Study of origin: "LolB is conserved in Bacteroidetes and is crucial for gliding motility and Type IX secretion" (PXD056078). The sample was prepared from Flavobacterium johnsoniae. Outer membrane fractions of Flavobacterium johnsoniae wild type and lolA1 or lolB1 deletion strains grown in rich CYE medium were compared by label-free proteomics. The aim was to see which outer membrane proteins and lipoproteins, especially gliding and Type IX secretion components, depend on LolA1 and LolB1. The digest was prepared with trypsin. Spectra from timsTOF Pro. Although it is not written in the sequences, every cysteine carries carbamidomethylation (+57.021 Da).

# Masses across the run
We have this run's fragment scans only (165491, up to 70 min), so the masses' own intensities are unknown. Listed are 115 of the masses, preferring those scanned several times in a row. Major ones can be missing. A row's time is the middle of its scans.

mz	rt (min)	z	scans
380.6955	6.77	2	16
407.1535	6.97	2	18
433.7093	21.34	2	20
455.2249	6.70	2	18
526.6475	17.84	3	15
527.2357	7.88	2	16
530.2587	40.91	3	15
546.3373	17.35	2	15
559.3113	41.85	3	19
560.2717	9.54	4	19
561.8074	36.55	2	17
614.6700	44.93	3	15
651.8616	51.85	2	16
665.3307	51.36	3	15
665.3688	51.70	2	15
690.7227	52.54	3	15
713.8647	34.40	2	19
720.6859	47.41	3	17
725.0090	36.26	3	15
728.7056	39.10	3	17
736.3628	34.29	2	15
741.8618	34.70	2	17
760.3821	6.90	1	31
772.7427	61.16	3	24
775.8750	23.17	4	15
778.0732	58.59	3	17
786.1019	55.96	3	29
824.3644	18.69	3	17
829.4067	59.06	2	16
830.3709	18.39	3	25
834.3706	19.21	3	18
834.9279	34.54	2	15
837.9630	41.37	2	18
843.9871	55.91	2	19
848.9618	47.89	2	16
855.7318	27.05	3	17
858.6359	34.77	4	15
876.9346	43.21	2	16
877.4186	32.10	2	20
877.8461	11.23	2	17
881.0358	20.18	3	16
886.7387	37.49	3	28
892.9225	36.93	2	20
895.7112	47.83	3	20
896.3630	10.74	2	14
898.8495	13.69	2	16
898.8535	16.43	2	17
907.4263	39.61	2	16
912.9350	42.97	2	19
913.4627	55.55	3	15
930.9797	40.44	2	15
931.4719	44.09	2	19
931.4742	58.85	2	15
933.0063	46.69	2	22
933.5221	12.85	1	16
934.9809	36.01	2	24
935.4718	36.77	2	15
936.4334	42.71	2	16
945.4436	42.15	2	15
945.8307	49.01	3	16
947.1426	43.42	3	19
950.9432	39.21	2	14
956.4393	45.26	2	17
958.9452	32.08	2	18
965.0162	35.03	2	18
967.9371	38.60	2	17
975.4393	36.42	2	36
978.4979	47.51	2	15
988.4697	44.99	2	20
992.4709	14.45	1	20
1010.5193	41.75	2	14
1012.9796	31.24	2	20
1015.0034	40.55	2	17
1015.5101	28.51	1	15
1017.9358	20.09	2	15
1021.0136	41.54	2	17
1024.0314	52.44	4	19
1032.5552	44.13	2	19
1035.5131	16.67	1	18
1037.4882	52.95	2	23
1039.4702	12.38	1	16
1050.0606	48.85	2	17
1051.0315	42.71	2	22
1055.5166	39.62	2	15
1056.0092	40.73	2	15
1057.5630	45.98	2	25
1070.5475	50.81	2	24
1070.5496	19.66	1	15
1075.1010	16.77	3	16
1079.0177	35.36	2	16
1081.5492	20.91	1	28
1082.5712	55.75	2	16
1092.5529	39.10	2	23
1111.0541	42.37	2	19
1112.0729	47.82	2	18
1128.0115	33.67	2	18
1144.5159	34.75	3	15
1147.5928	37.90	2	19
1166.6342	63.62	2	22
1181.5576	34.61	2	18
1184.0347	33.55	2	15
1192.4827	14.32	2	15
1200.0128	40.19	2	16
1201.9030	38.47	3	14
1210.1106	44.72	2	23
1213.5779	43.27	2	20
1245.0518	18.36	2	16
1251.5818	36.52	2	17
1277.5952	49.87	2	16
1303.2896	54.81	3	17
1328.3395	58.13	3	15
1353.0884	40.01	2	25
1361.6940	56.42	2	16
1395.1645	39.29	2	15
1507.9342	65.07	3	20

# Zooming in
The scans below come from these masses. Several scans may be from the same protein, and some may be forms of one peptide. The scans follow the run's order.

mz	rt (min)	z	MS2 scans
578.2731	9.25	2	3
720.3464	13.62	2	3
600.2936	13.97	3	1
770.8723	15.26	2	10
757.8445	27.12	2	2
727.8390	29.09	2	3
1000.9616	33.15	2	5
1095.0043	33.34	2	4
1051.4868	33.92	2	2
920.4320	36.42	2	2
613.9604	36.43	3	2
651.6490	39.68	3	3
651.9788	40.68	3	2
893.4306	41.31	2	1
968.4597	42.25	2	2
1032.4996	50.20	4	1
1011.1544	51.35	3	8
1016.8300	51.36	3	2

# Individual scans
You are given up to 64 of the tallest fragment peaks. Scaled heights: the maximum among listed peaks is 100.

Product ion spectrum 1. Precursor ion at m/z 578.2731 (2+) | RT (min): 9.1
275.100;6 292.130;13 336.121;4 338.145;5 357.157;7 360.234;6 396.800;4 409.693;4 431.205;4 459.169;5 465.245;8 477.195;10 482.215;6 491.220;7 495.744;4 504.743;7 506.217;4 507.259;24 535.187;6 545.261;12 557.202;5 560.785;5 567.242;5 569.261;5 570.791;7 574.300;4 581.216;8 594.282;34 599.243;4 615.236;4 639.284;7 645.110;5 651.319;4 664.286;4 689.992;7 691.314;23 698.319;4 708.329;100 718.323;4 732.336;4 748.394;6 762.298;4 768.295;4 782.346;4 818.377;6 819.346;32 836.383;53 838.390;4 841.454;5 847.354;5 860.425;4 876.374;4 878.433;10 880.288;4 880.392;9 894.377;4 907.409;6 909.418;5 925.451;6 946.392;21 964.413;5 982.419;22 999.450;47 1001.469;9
Fragment assignments: 507.259 y5; 594.282 y6 +S; 708.329 y7 +N; 836.383 y8 +Q; 999.450 y9 +Y; 691.314 y7-17; 818.377 y8-18; 819.346 y8-17; 409.693 y8-18^2; 982.419 y9-17; 491.220 y9-18^2; 718.323 b7-18; 964.413 b10-17; 569.261 precursor-18^2; 292.130 int(YQ)
Sequence: GVYQNSSSTGR
ID confidence: 99%
From: SusC-like TonB-dependent receptor (Fjoh_0736, A5FLZ8)

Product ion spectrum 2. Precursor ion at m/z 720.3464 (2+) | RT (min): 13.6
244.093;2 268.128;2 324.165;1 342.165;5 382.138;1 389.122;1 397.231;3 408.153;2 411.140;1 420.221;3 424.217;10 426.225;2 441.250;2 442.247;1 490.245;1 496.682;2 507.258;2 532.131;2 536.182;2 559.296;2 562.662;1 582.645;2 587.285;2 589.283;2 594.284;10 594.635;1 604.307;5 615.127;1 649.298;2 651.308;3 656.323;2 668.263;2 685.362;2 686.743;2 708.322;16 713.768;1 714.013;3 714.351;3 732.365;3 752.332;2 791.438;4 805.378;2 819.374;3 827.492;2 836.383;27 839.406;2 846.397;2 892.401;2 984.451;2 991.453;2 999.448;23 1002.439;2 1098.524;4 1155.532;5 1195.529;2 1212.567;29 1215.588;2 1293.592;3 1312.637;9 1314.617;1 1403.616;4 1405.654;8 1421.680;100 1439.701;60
Relative to scan 1, the neutral mass is about 284.15 Da heavier. The peaks in common include that scan's y5, y6, y7, y8 and y9.
Fragment assignments: 420.221 y4; 507.258 y5 +S; 594.284 y6 +S; 708.322 y7 +N; 836.383 y8 +Q; 999.448 y9 +Y; 1098.524 y10 +V; 1155.532 y11 +G; 1212.567 y12 +G; 656.323 y13^2 +V; 441.250 b5; 604.307 b6 +Y; 732.365 b7 +Q; 846.397 b8 +N; 819.374 y8-17; 1195.529 y12-17; 268.128 b3-17; 324.165 b4-18; 424.217 b5-17; 587.285 b6-17; 714.351 b7-18
Sequence: QVGGVYQNSSSTGR
ID confidence: 99%
From: SusC-like TonB-dependent receptor (Fjoh_0736, A5FLZ8)

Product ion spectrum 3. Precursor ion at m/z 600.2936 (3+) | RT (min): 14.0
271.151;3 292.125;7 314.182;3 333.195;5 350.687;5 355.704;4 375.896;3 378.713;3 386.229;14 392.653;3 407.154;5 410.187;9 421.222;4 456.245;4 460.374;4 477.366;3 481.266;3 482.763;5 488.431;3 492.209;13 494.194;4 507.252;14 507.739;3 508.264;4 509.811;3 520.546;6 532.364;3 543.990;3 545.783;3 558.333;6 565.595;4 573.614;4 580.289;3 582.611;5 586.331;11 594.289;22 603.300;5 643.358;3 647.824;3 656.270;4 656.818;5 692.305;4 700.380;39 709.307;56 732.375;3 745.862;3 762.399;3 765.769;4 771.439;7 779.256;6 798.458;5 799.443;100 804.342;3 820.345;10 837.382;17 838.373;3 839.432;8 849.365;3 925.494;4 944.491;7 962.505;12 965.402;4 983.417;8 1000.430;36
Fragment assignments: 507.252 y5; 594.289 y6 +S; 709.307 y7 +N(deam); 837.382 y8 +Q; 1000.430 y9 +Y; 656.818 y13^2; 586.331 b5; 643.358 b6 +G; 700.380 b7 +G; 350.687 b7^2; 799.443 b8 +V; 962.505 b9 +Y; 545.783 b10^2 +Q; 603.300 b11^2 +N(deam); 820.345 y8-17; 410.187 y8-18^2; 983.417 y9-17; 492.209 y9-17^2; 944.491 b9-18; 558.333 a5; 407.154 int(YQN(deam))
Sequence: TRTQVGGVYQN(deam)SSSTGR
ID confidence: 99%
From: SusC-like TonB-dependent receptor (Fjoh_0736, A5FLZ8)

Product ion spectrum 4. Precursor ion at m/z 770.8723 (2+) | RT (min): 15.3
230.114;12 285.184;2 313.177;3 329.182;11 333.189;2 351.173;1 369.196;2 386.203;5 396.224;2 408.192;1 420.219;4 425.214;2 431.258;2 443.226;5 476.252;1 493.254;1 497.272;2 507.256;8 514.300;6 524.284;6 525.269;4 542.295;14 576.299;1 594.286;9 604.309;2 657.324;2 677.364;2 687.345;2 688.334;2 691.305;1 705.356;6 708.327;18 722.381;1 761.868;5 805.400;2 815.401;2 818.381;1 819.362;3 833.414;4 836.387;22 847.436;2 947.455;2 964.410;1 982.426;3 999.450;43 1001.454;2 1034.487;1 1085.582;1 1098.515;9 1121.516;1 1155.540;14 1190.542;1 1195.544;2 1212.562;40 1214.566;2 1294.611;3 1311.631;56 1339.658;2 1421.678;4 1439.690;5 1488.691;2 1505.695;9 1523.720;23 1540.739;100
Compared with scan 2, this peptide measures about 101.05 Da heavier. The peaks in common include that scan's y5, y6, y7, y8, y9, y10, y11 and y12. Shifted by that mass: that scan's b5 to 542.295 (b6 here), b6 to 705.356 (b7 here), b7 to 833.414 (b8 here), b8 to 947.455 (b9 here).
Fragment assignments: 333.189 y3 +TGR; 420.219 y4 +S; 507.256 y5 +S; 594.286 y6 +S; 708.327 y7 +N; 836.387 y8 +Q; 999.450 y9 +Y; 1098.515 y10 +V; 1155.540 y11 +G; 1212.562 y12 +G; 1311.631 y13 +V; 1439.690 y14 +Q; 230.114 b2 +TQ; 329.182 b3 +V; 386.203 b4 +G; 443.226 b5 +G; 542.295 b6 +V; 705.356 b7 +Y; 833.414 b8 +Q; 947.455 b9 +N; 1034.487 b10 +S; 1121.516 b11 +S; 691.305 y7-17; 818.381 y8-18; 819.362 y8-17; 982.426 y9-17; 1195.544 y12-17; 1294.611 y13-17; 1421.678 y14-18; 425.214 b5-18; 524.284 b6-18; 525.269 b6-17; 687.345 b7-18; 688.334 b7-17; 815.401 b8-18; 1190.542 b12-18; 514.300 a6; 677.364 a7; 761.868 precursor-18^2; 1540.739 precursor
Sequence: TQVGGVYQNSSSTGR
ID confidence: 99%
From: SusC-like TonB-dependent receptor (Fjoh_0736, A5FLZ8)

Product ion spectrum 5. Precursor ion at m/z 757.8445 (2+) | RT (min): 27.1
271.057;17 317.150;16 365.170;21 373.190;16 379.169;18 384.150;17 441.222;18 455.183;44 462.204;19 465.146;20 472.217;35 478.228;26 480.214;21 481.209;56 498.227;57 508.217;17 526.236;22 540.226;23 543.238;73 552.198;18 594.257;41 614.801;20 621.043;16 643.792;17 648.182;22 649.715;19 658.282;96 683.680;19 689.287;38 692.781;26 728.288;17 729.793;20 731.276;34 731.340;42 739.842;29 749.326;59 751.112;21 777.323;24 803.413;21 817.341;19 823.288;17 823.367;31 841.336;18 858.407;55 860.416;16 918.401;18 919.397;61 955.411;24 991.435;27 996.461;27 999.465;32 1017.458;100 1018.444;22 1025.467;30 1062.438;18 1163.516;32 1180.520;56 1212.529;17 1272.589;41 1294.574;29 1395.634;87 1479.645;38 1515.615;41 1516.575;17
Fragment assignments: 498.227 y4; 472.217 b6; 658.282 b8 +AD; 918.401 b10 +PY; 1017.458 b11 +V; 1180.520 b12 +Y; 1294.574 b13 +N; 1395.634 b14 +T; 317.150 y3-18; 480.214 y4-18; 955.411 y8-17; 1025.467 y9-18; 384.150 b5-17; 455.183 b6-17; 526.236 b7-17; 999.465 b11-18; 1163.516 b12-17; 749.326 precursor-17^2; 478.228 int(VYNT)
Sequence: TGAGNAADPYVYNTT
ID confidence: 99%
From: SusC-like TonB-dependent receptor (Fjoh_0736, A5FLZ8)

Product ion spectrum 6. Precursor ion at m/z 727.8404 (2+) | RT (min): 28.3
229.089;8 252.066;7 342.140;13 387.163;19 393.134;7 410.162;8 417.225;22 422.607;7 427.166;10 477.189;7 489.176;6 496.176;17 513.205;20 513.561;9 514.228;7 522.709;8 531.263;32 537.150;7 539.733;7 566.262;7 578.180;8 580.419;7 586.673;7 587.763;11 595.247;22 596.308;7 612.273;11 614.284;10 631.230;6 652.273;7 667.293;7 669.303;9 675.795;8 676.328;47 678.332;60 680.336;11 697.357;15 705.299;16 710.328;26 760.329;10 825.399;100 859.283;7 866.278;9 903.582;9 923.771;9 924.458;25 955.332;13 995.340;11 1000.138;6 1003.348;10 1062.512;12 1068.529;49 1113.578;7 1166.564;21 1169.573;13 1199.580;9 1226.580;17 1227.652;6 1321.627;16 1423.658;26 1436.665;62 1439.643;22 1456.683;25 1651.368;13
Fragment assignments: 417.225 y4; 531.263 y5 +N; 678.332 y6 +F; 825.399 y7 +F; 924.458 y8 +V; 1068.529 y10 +GS; 1169.573 y11 +T; 1226.580 y12 +G; 229.089 b2 +NN; 387.163 b4 +GT; 514.228 y5-17; 513.205 b6-18; 612.273 b7-18; 760.329 b8-17
Sequence: NNGTGSVFFNGANR
ID confidence: 99%
From: SusC-like TonB-dependent receptor (Fjoh_0736, A5FLZ8)

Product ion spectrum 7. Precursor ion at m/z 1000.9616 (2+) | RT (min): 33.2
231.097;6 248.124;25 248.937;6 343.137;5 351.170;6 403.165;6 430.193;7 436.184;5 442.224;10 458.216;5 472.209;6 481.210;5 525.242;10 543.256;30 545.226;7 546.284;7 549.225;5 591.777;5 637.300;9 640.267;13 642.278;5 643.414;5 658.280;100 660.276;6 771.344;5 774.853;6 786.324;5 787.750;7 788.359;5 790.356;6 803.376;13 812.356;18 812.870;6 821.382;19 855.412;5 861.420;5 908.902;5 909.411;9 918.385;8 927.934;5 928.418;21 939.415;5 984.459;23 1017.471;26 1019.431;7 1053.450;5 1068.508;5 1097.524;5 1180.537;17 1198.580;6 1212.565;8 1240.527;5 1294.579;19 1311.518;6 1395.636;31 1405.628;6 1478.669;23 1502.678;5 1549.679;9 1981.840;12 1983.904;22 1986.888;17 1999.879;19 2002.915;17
Against scan 5, this peptide measures about 486.23 Da heavier. Recurring here: scan 5's b6, b8, b10, b11, b12, b13 and b14. Shifted by that mass: that scan's y4 to 984.459 (y9 here).
Fragment assignments: 248.124 y2 +TQ; 984.459 y9; 472.209 b6; 543.256 b7 +A; 658.280 b8 +D; 918.385 b10 +PY; 1017.471 b11 +V; 1180.537 b12 +Y; 1294.579 b13 +N; 1395.636 b14 +T; 231.097 y2-17; 803.376 y8-18; 525.242 b7-18; 640.267 b8-18; 1478.669 b15-18; 637.300 int(PYVYN)
Sequence: TGAGNAADPYVYNTTSGITQ
ID confidence: 90%
From: SusC-like TonB-dependent receptor (Fjoh_0736, A5FLZ8)

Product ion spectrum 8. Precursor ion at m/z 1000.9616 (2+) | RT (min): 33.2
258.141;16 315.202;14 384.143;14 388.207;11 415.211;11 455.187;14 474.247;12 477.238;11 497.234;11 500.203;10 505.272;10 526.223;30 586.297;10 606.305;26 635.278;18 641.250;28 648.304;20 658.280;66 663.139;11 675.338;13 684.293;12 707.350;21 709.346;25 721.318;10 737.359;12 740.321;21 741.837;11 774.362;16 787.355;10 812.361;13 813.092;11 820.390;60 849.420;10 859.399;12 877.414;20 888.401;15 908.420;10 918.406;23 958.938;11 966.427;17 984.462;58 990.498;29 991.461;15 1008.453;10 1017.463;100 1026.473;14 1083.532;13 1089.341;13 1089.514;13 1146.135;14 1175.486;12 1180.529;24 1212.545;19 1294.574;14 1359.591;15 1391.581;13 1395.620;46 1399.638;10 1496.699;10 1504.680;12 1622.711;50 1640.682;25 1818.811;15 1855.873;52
The same precursor as scan 7 and at about the same time. Recurring here: that scan's b8, b10, b11, b12, b13, b14 and y9.
Fragment assignments: 606.305 y6; 707.350 y7 +T; 984.462 y9 +YN; 1083.532 y10 +V; 658.280 b8; 918.406 b10 +PY; 1017.463 b11 +V; 1180.529 b12 +Y; 1294.574 b13 +N; 1395.620 b14 +T; 455.187 b6-17; 526.223 b7-17; 641.250 b8-17; 1622.711 b17-18
Sequence: TGAGNAADPYVYNTTSGITQ
ID confidence: 85%
From: SusC-like TonB-dependent receptor (Fjoh_0736, A5FLZ8)

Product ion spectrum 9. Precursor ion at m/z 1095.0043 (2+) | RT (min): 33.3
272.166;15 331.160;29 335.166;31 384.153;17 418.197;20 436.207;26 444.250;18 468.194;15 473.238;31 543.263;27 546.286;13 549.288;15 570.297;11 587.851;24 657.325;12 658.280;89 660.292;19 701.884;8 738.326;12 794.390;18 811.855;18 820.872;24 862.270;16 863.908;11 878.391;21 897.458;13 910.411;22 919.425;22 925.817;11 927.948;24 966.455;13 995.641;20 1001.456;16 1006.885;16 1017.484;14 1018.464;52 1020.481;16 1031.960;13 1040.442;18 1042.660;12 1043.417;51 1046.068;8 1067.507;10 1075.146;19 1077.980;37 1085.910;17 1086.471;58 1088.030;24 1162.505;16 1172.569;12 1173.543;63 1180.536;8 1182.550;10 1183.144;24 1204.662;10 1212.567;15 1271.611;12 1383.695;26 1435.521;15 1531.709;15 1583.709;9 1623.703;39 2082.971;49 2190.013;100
Relative to scan 7, the neutral mass is about 188.09 Da heavier. Recurring here: scan 7's b7, b8 and b12. Moved by the same mass: scan 7's b14 to 1583.709 (b16 here), y2 to 436.207 (y4 here).
Fragment assignments: 436.207 y4; 549.288 y5 +I; 794.390 y8 +TSG; 1271.611 y12; 1531.709 y14 +PY; 543.263 b7; 658.280 b8 +D; 1180.536 b12; 1583.709 b16; 418.197 y4-18; 384.153 b5-17; 1162.505 b12-18; 1623.703 b17-17; 1086.471 precursor-17^2; 331.160 int(TQT)
Sequence: TGAGNAADPYVYNTTSGITQTS
ID confidence: 90%
From: SusC-like TonB-dependent receptor (Fjoh_0736, A5FLZ8)

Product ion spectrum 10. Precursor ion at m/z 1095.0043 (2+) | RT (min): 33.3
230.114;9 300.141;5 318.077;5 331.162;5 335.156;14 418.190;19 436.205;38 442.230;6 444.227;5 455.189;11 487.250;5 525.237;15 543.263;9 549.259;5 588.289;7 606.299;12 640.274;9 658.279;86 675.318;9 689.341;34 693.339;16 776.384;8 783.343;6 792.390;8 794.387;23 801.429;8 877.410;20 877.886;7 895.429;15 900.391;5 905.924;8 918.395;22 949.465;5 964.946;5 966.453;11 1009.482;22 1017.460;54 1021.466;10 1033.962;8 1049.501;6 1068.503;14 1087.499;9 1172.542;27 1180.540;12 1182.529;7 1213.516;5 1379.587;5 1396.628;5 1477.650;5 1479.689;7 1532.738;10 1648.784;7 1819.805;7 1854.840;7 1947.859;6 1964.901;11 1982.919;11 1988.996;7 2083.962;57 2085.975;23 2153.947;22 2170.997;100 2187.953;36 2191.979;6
The same precursor as scan 9 and at about the same time. Shared peaks include scan 9's b8, b12, y4 and y8.
Fragment assignments: 335.156 y3 +QTS; 436.205 y4 +T; 606.299 y6 +GI; 693.339 y7 +S; 794.387 y8 +T; 895.429 y9 +T; 1009.482 y10 +N; 1172.542 y11 +Y; 230.114 b3 +TGA; 658.279 b8; 918.395 b10 +PY; 1017.460 b11 +V; 1180.540 b12 +Y; 1854.840 b19; 1982.919 b20 +Q; 2083.962 b21 +T; 418.190 y4-18; 588.289 y6-18; 675.318 y7-18; 776.384 y8-18; 877.410 y9-18; 455.189 b6-17; 525.237 b7-18; 640.274 b8-18; 900.391 b10-18; 1964.901 b20-18; 331.162 int(TQT)
Sequence: TGAGNAADPYVYNTTSGITQTS
ID confidence: 99%
From: SusC-like TonB-dependent receptor (Fjoh_0736, A5FLZ8)

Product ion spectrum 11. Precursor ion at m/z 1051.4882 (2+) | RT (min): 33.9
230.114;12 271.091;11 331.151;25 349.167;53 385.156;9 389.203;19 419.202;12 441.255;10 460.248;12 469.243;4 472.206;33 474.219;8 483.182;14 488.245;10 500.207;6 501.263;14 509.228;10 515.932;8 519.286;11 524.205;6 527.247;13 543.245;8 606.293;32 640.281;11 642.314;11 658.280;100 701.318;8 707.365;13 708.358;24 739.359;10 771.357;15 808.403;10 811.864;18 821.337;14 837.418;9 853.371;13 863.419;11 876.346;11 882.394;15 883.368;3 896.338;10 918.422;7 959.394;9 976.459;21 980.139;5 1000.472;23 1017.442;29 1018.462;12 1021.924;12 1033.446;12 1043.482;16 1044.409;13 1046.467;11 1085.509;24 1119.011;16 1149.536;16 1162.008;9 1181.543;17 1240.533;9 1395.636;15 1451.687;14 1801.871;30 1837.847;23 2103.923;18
Against scan 9, the neutral mass is about 87.03 Da lighter. The peaks in common include scan 9's b8. Shifted by that mass: scan 9's y4 to 349.167 (y3 here), y8 to 707.365 (y7 here).
Fragment assignments: 349.167 y3 +TQT; 519.286 y5 +GI; 707.365 y7 +TS; 808.403 y8 +T; 1085.509 y10 +YN; 230.114 b3 +TGA; 472.206 b6 +GNA; 543.245 b7 +A; 658.280 b8 +D; 1395.636 b14; 501.263 y5-18; 640.281 b8-18; 1837.847 b19-17
Sequence: TGAGNAADPYVYNTTSGITQT
ID confidence: 90%
From: SusC-like TonB-dependent receptor (Fjoh_0736, A5FLZ8)

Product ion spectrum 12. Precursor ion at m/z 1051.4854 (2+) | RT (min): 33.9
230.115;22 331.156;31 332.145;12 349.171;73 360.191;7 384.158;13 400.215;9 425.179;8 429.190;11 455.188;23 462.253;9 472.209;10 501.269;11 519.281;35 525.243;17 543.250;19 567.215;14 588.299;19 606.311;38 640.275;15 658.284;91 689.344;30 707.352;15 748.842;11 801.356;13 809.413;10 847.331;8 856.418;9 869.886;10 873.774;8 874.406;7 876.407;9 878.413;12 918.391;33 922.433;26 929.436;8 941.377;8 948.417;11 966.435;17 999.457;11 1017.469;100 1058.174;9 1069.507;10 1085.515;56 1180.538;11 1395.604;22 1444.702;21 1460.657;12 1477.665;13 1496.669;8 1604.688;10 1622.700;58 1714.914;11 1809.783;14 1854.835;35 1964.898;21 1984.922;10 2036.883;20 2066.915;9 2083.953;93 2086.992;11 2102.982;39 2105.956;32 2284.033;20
The same precursor as scan 11 and at about the same time. The peaks in common include scan 11's b3, b6, b7, b8, y3, y5, y7 and y10.
Fragment assignments: 349.171 y3 +TQT; 462.253 y4 +I; 519.281 y5 +G; 606.311 y6 +S; 707.352 y7 +T; 922.433 y9 +NT; 1085.515 y10 +Y; 1444.702 y13 +PYV; 230.115 b3 +TGA; 472.209 b6 +GNA; 543.250 b7 +A; 658.284 b8 +D; 918.391 b10 +PY; 1017.469 b11 +V; 1180.538 b12 +Y; 1395.604 b14 +NT; 1496.669 b15 +T; 1854.835 b19; 331.156 y3-18; 332.145 y3-17; 501.269 y5-18; 588.299 y6-18; 689.344 y7-18; 384.158 b5-17; 455.188 b6-17; 525.243 b7-18; 640.275 b8-18; 999.457 b11-18; 1622.700 b17-18; 1964.898 b20-18; 360.191 int(PYV)
Sequence: TGAGNAADPYVYNTTSGITQT
ID confidence: 99%
From: SusC-like TonB-dependent receptor (Fjoh_0736, A5FLZ8)

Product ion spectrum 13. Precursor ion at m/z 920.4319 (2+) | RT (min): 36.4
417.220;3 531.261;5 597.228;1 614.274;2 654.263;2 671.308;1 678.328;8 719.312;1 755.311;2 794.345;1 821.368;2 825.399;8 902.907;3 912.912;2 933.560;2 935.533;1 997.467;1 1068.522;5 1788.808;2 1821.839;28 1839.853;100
Compared with scan 6, this peptide measures about 385.18 Da heavier. Recurring here: that scan's y4, y5, y6, y7 and y10. Shifted by that mass: that scan's b2 to 614.274 (b5 here).
Fragment assignments: 417.220 y4; 531.261 y5 +N; 678.328 y6 +F; 825.399 y7 +F; 1068.522 y10 +GSV; 614.274 b5; 654.263 b6-17; 755.311 b7-17; 1839.853 precursor
Sequence: QAWNNGTGSVFFNGANR
ID confidence: 90%
From: SusC-like TonB-dependent receptor (Fjoh_0736, A5FLZ8)

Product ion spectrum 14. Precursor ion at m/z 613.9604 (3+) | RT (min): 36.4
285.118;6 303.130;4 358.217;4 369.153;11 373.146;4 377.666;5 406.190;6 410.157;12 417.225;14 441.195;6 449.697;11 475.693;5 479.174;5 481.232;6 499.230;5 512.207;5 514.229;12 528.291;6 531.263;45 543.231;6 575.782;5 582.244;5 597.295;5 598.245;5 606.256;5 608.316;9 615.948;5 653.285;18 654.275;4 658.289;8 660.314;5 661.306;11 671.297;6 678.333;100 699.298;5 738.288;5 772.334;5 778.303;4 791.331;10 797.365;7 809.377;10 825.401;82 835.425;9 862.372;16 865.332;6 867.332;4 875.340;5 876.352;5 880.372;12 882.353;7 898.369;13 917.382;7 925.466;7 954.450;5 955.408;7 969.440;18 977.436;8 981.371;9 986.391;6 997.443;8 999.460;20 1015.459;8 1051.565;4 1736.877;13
The same neutral mass as scan 13, at another charge and at about the same time. Shared peaks include scan 13's y4, y5, y6 and y7.
Fragment assignments: 417.225 y4; 531.263 y5 +N; 678.333 y6 +F; 825.401 y7 +F; 671.297 b6; 772.334 b7 +T; 1015.459 b10 +GSV; 661.306 y6-17; 369.153 b3-17; 653.285 b6-18; 997.443 b10-18; 303.130 int(GTGS)
Sequence: QAWNNGTGSVFFNGANR
ID confidence: 90%
From: SusC-like TonB-dependent receptor (Fjoh_0736, A5FLZ8)

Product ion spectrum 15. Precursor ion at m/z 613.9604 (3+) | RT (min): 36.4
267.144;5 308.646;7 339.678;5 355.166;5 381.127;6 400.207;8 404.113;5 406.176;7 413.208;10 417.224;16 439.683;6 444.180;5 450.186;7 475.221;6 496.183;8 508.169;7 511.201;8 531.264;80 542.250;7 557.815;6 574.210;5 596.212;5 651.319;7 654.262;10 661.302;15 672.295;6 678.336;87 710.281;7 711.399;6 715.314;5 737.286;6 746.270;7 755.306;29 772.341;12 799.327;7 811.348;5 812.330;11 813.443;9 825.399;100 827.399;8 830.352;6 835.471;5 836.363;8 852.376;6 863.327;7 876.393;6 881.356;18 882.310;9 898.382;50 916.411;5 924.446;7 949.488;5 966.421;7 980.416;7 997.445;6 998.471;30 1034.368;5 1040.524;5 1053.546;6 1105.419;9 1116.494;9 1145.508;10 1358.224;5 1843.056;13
Same precursor as scan 14 and at about the same time. Shared peaks include that scan's b7, y4, y5, y6 and y7.
Fragment assignments: 417.224 y4; 531.264 y5 +N; 678.336 y6 +F; 339.678 y6^2; 825.399 y7 +F; 413.208 y7^2; 772.341 b7; 916.411 b9 +GS; 661.302 y6-17; 654.262 b6-17; 755.306 b7-17; 811.348 b8-18; 812.330 b8-17; 898.382 b9-18; 997.445 b10-18; 1145.508 b11-17
Sequence: QAWNNGTGSVFFNGANR
ID confidence: 90%
From: SusC-like TonB-dependent receptor (Fjoh_0736, A5FLZ8)

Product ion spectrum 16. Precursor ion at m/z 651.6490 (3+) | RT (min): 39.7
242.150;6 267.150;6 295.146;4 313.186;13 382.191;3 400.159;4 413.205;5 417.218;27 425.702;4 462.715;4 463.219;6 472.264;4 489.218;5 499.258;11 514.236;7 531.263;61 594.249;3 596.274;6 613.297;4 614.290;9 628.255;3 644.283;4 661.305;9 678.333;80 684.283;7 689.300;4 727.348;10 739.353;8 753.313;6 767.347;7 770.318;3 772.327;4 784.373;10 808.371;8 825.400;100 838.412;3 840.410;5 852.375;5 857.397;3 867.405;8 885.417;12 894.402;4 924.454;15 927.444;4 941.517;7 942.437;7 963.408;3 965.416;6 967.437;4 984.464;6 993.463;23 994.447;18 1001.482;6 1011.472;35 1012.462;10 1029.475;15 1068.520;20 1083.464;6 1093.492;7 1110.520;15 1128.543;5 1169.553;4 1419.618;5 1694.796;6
Against scan 14, this peptide measures about 113.07 Da heavier. Shared peaks include scan 14's y4, y5, y6 and y7. Moved by the same mass: scan 14's b6 to 784.373 (b7 here), b7 to 885.417 (b8 here), b10 to 1128.543 (b11 here).
Fragment assignments: 417.218 y4; 531.263 y5 +N; 678.333 y6 +F; 825.400 y7 +F; 413.205 y7^2; 924.454 y8 +V; 1068.520 y10 +GS; 1169.553 y11 +T; 242.150 b2 +IQ; 313.186 b3 +A; 499.258 b4 +W; 727.348 b6 +NN; 784.373 b7 +G; 885.417 b8 +T; 942.437 b9 +G; 1029.475 b10 +S; 1128.543 b11 +V; 514.236 y5-17; 661.305 y6-17; 808.371 y7-17; 596.274 b5-17; 767.347 b7-17; 867.405 b8-18; 1011.472 b10-18; 1012.462 b10-17; 1110.520 b11-18; 1001.482 a10; 267.150 int(FF-28); 295.146 int(FF)
Sequence: IQAWNNGTGSVFFNGANR
ID confidence: 99%
From: SusC-like TonB-dependent receptor (Fjoh_0736, A5FLZ8)

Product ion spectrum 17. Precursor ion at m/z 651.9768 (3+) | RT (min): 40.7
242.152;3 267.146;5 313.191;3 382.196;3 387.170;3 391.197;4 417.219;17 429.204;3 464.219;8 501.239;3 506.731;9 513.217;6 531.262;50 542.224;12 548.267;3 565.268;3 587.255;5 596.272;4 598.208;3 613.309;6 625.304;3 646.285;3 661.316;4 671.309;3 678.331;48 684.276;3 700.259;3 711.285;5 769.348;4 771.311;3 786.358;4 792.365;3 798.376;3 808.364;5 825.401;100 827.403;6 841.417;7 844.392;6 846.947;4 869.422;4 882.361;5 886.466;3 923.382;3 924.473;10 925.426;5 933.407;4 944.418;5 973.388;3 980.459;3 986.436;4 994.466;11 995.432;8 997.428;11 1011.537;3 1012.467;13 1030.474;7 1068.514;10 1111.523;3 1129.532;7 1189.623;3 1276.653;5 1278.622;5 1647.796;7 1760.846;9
Relative to scan 16, the neutral mass is about 0.98 Da heavier. Recurring here: that scan's b2, b3, y4, y5, y6, y7, y8 and y10. Shifted by that mass: that scan's b10 to 1030.474, b11 to 1129.532.
Fragment assignments: 417.219 y4; 531.262 y5 +N; 678.331 y6 +F; 825.401 y7 +F; 924.473 y8 +V; 1068.514 y10 +GS; 671.309 y13^2 +N(deam)GT; 242.152 b2 +IQ; 313.191 b3 +A; 613.309 b5 +WN; 1030.474 b10; 1129.532 b11 +V; 661.316 y6-17; 808.364 y7-17; 994.466 y9-17; 596.272 b5-17; 925.426 b9-18; 1012.467 b10-18; 1111.523 b11-18; 391.197 int(GSVF)
Sequence: IQAWNN(deam)GTGSVFFNGANR
ID confidence: 95%
From: SusC-like TonB-dependent receptor (Fjoh_0736, A5FLZ8)

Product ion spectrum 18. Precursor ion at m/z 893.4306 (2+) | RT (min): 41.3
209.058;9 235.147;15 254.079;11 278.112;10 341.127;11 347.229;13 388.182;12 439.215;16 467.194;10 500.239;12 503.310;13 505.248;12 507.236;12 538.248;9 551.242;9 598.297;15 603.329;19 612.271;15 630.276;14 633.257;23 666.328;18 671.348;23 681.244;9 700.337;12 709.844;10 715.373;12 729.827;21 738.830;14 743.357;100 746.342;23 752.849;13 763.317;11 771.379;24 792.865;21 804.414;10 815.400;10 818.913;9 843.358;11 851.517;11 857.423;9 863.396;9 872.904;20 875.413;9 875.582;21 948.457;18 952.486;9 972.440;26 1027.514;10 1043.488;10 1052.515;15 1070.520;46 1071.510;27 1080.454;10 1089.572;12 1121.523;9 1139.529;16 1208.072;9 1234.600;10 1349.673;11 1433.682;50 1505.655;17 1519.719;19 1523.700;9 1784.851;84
Fragment assignments: 439.215 y4; 815.400 y7 +VYN; 1043.488 y10 +GGN; 630.276 b9; 743.357 b10 +I; 857.423 b12 +GG; 1070.520 b14 +NV; 1139.529 y11-17; 612.271 b9-18; 1052.515 b14-18; 715.373 a10; 388.182 int(NSSV)
Sequence: GAGASATGGIGGNVYNSSVF
ID confidence: 70%
From: SusC-like TonB-dependent receptor (Fjoh_0736, A5FLZ8), if the peptide is right

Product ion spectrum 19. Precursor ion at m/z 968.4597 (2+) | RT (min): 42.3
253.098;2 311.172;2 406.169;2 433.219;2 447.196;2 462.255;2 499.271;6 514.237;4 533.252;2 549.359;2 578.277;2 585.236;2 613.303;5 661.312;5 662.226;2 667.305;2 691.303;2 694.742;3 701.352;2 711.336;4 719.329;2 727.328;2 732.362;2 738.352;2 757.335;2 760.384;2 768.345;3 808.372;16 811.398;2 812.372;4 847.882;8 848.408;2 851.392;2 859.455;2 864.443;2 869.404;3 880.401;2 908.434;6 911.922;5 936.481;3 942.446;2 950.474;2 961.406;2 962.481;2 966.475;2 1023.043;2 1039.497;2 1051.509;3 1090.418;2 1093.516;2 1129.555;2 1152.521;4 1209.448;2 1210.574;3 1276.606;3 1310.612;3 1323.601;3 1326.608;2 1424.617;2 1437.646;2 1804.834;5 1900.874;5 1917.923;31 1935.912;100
Fragment assignments: 514.237 y5; 661.312 y6 +F; 808.372 y7 +F; 1051.509 y10 +GSV; 1152.521 y11 +T; 1323.601 y13 +NG; 1437.646 y14 +N; 719.329 y14^2; 812.372 y15^2 +W; 847.882 y16^2 +A; 911.922 y17^2 +Q; 499.271 b4; 613.303 b5 +N; 942.446 b9; 1804.834 y17-18; 1935.912 precursor
Sequence: IQAWNNGTGSVFFN(-nh3)GANR
ID confidence: 35%
Alternative assignments: IQAWNNGTGSVFFNGAN(-nh3)R 35%
Same sequence; the site is what is uncertain.
From: SusC-like TonB-dependent receptor (Fjoh_0736, A5FLZ8), if the peptide is right

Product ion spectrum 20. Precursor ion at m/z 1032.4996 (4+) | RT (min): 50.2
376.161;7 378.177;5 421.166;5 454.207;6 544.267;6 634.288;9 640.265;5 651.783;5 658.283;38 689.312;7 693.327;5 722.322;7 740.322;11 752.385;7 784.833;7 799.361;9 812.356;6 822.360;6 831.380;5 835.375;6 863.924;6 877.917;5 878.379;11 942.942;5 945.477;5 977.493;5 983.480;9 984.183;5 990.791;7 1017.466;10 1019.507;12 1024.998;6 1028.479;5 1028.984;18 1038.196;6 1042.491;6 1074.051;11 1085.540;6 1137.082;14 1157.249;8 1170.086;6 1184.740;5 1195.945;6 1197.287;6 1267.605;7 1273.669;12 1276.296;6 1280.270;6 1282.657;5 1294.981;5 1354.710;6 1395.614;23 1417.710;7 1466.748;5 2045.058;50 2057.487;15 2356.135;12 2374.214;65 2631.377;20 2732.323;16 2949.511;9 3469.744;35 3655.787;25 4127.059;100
Relative to scan 9, this peptide measures about 1937.98 Da heavier. Shared peaks include that scan's b8. Shifted by that mass: scan 9's y4 to 2374.214 (y21 here), y14 to 3469.744 (y31 here).
Fragment assignments: 1137.082 y20^2; 2374.214 y21 +T; 2631.377 y24 +SGI; 3469.744 y31; 1157.249 y31^3; 3655.787 y33 +AD; 658.283 b8; 1017.466 b11 +PYV; 1395.614 b14 +YNT; 454.207 b6-18; 640.265 b8-18
Sequence: TGAGNAADPYVYNTTSGITQTSSINSHDWFGALINLNKK
ID confidence: 60%
From: SusC-like TonB-dependent receptor (Fjoh_0736, A5FLZ8), if the peptide is right

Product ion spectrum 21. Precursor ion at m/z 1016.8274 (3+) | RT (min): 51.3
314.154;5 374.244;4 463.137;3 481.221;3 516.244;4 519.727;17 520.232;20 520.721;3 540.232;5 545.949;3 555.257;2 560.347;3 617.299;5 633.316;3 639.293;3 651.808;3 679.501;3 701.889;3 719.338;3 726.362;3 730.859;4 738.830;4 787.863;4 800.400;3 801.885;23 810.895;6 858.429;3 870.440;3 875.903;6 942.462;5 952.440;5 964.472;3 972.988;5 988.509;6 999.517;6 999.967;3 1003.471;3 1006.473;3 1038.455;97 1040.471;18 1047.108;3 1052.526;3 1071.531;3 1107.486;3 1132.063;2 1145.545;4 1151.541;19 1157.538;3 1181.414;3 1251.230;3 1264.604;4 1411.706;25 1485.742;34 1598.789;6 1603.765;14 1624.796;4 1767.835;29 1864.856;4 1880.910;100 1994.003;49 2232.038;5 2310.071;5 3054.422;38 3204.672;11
Fragment assignments: 540.232 y4; 639.293 y5 +V; 516.244 b7; 800.400 b11; 1767.835 b20; 1880.910 b21 +L; 1994.003 b22 +L; 555.257 b8-18; 1052.526 b14-18; 374.244 int(FLL)
Sequence: GAGASATGGIGGNVYNSSVFLLPNGM(ox)VDYDK selected as M+1
ID confidence: 20%
Alternative assignments: GAGASATGGIGGNVYNSSVFLLPN(deam)GM(ox)VDYDK 15%
The extra dalton could be deamidation or an isotope peak.
From: SusC-like TonB-dependent receptor (Fjoh_0736, A5FLZ8), if the peptide is right

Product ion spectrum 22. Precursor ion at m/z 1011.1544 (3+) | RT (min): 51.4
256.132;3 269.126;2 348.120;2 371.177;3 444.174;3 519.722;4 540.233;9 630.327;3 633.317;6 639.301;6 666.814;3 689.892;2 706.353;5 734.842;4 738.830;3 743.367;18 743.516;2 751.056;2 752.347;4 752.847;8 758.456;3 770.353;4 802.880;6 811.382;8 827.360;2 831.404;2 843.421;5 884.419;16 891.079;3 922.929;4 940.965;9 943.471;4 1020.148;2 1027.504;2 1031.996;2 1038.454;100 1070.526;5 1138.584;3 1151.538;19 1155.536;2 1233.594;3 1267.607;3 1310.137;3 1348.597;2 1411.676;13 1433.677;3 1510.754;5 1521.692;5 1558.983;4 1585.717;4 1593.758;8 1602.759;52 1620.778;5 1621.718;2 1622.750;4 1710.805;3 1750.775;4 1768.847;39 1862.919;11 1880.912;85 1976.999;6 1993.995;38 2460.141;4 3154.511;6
Fragment assignments: 540.233 y4; 639.301 y5 +V; 770.353 y6 +M; 827.360 y7 +G; 1038.454 y9 +PN; 519.722 y9^2; 1151.538 y10 +L; 1411.676 y12 +FL; 706.353 y12^2; 1510.754 y13 +V; 743.367 b10; 1070.526 b14; 1233.594 b15 +Y; 1521.692 b18 +NSS; 1620.778 b19 +V; 1880.912 b21 +FL; 1993.995 b22 +L; 1602.759 b19-18; 1750.775 b20-17; 1862.919 b21-18; 1976.999 b22-17; 269.126 int(PNG)
Sequence: GAGASATGGIGGNVYNSSVFLLPNGMVDYDK
ID confidence: 90%
From: SusC-like TonB-dependent receptor (Fjoh_0736, A5FLZ8)

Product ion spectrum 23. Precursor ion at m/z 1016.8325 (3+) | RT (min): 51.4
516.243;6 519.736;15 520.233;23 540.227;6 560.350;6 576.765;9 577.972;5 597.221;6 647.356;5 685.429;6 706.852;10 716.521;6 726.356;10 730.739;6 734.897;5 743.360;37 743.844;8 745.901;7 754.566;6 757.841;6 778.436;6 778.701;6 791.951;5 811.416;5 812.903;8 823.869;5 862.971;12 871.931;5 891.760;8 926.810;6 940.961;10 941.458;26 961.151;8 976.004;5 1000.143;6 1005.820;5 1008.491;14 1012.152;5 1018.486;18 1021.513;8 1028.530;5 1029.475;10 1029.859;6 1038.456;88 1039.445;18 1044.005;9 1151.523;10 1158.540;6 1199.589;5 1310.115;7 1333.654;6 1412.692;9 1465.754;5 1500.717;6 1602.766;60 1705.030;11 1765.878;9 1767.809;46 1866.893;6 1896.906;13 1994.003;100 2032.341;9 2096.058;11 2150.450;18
Fragment assignments: no ion series assigned
Sequence: no reliable match

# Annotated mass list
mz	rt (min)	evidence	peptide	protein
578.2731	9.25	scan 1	GVYQNSSSTGR	SusC-like TonB-dependent receptor (A5FLZ8)
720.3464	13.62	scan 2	QVGGVYQNSSSTGR	SusC-like TonB-dependent receptor (A5FLZ8)
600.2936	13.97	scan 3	TRTQVGGVYQN(deam)SSSTGR	SusC-like TonB-dependent receptor (A5FLZ8)
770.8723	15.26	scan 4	TQVGGVYQNSSSTGR	SusC-like TonB-dependent receptor (A5FLZ8)
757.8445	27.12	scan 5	TGAGNAADPYVYNTT	SusC-like TonB-dependent receptor (A5FLZ8)
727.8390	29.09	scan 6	NNGTGSVFFNGANR	SusC-like TonB-dependent receptor (A5FLZ8)
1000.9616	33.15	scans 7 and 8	TGAGNAADPYVYNTTSGITQ	SusC-like TonB-dependent receptor (A5FLZ8)
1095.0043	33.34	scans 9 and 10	TGAGNAADPYVYNTTSGITQTS	SusC-like TonB-dependent receptor (A5FLZ8)
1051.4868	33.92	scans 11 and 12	TGAGNAADPYVYNTTSGITQT	SusC-like TonB-dependent receptor (A5FLZ8)
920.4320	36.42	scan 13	QAWNNGTGSVFFNGANR	SusC-like TonB-dependent receptor (A5FLZ8)
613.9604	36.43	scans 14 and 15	QAWNNGTGSVFFNGANR	SusC-like TonB-dependent receptor (A5FLZ8)
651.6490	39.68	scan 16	IQAWNNGTGSVFFNGANR	SusC-like TonB-dependent receptor (A5FLZ8)
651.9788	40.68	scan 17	IQAWNN(deam)GTGSVFFNGANR	SusC-like TonB-dependent receptor (A5FLZ8)
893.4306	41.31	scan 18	GAGASATGGIGGNVYNSSVF (uncertain)	SusC-like TonB-dependent receptor (A5FLZ8), if the peptide is right
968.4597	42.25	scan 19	IQAWNNGTGSVFFN(-nh3)GANR (only a guess)	SusC-like TonB-dependent receptor (A5FLZ8), if the peptide is right
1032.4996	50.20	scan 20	TGAGNAADPYVYNTTSGITQTSSINSHDWFGALINLNKK (uncertain)	SusC-like TonB-dependent receptor (A5FLZ8), if the peptide is right
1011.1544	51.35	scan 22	GAGASATGGIGGNVYNSSVFLLPNGMVDYDK	SusC-like TonB-dependent receptor (A5FLZ8)
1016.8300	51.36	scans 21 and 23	GAGASATGGIGGNVYNSSVFLLPNGM(ox)VDYDK selected as M+1 (only a guess)	SusC-like TonB-dependent receptor (A5FLZ8), if the peptide is right

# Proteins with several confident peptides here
- Scans 1, 2, 3, 4, 5, 6, 7, 8, 9, 10, 11, 12, 13, 14, 15, 16, 17 and 22: 12 peptides of SusC-like TonB-dependent receptor (Fjoh_0736, A5FLZ8). These scans cover residues 395-482 of its 942 residues. Scans 18, 19, 20 and 21 may belong here too.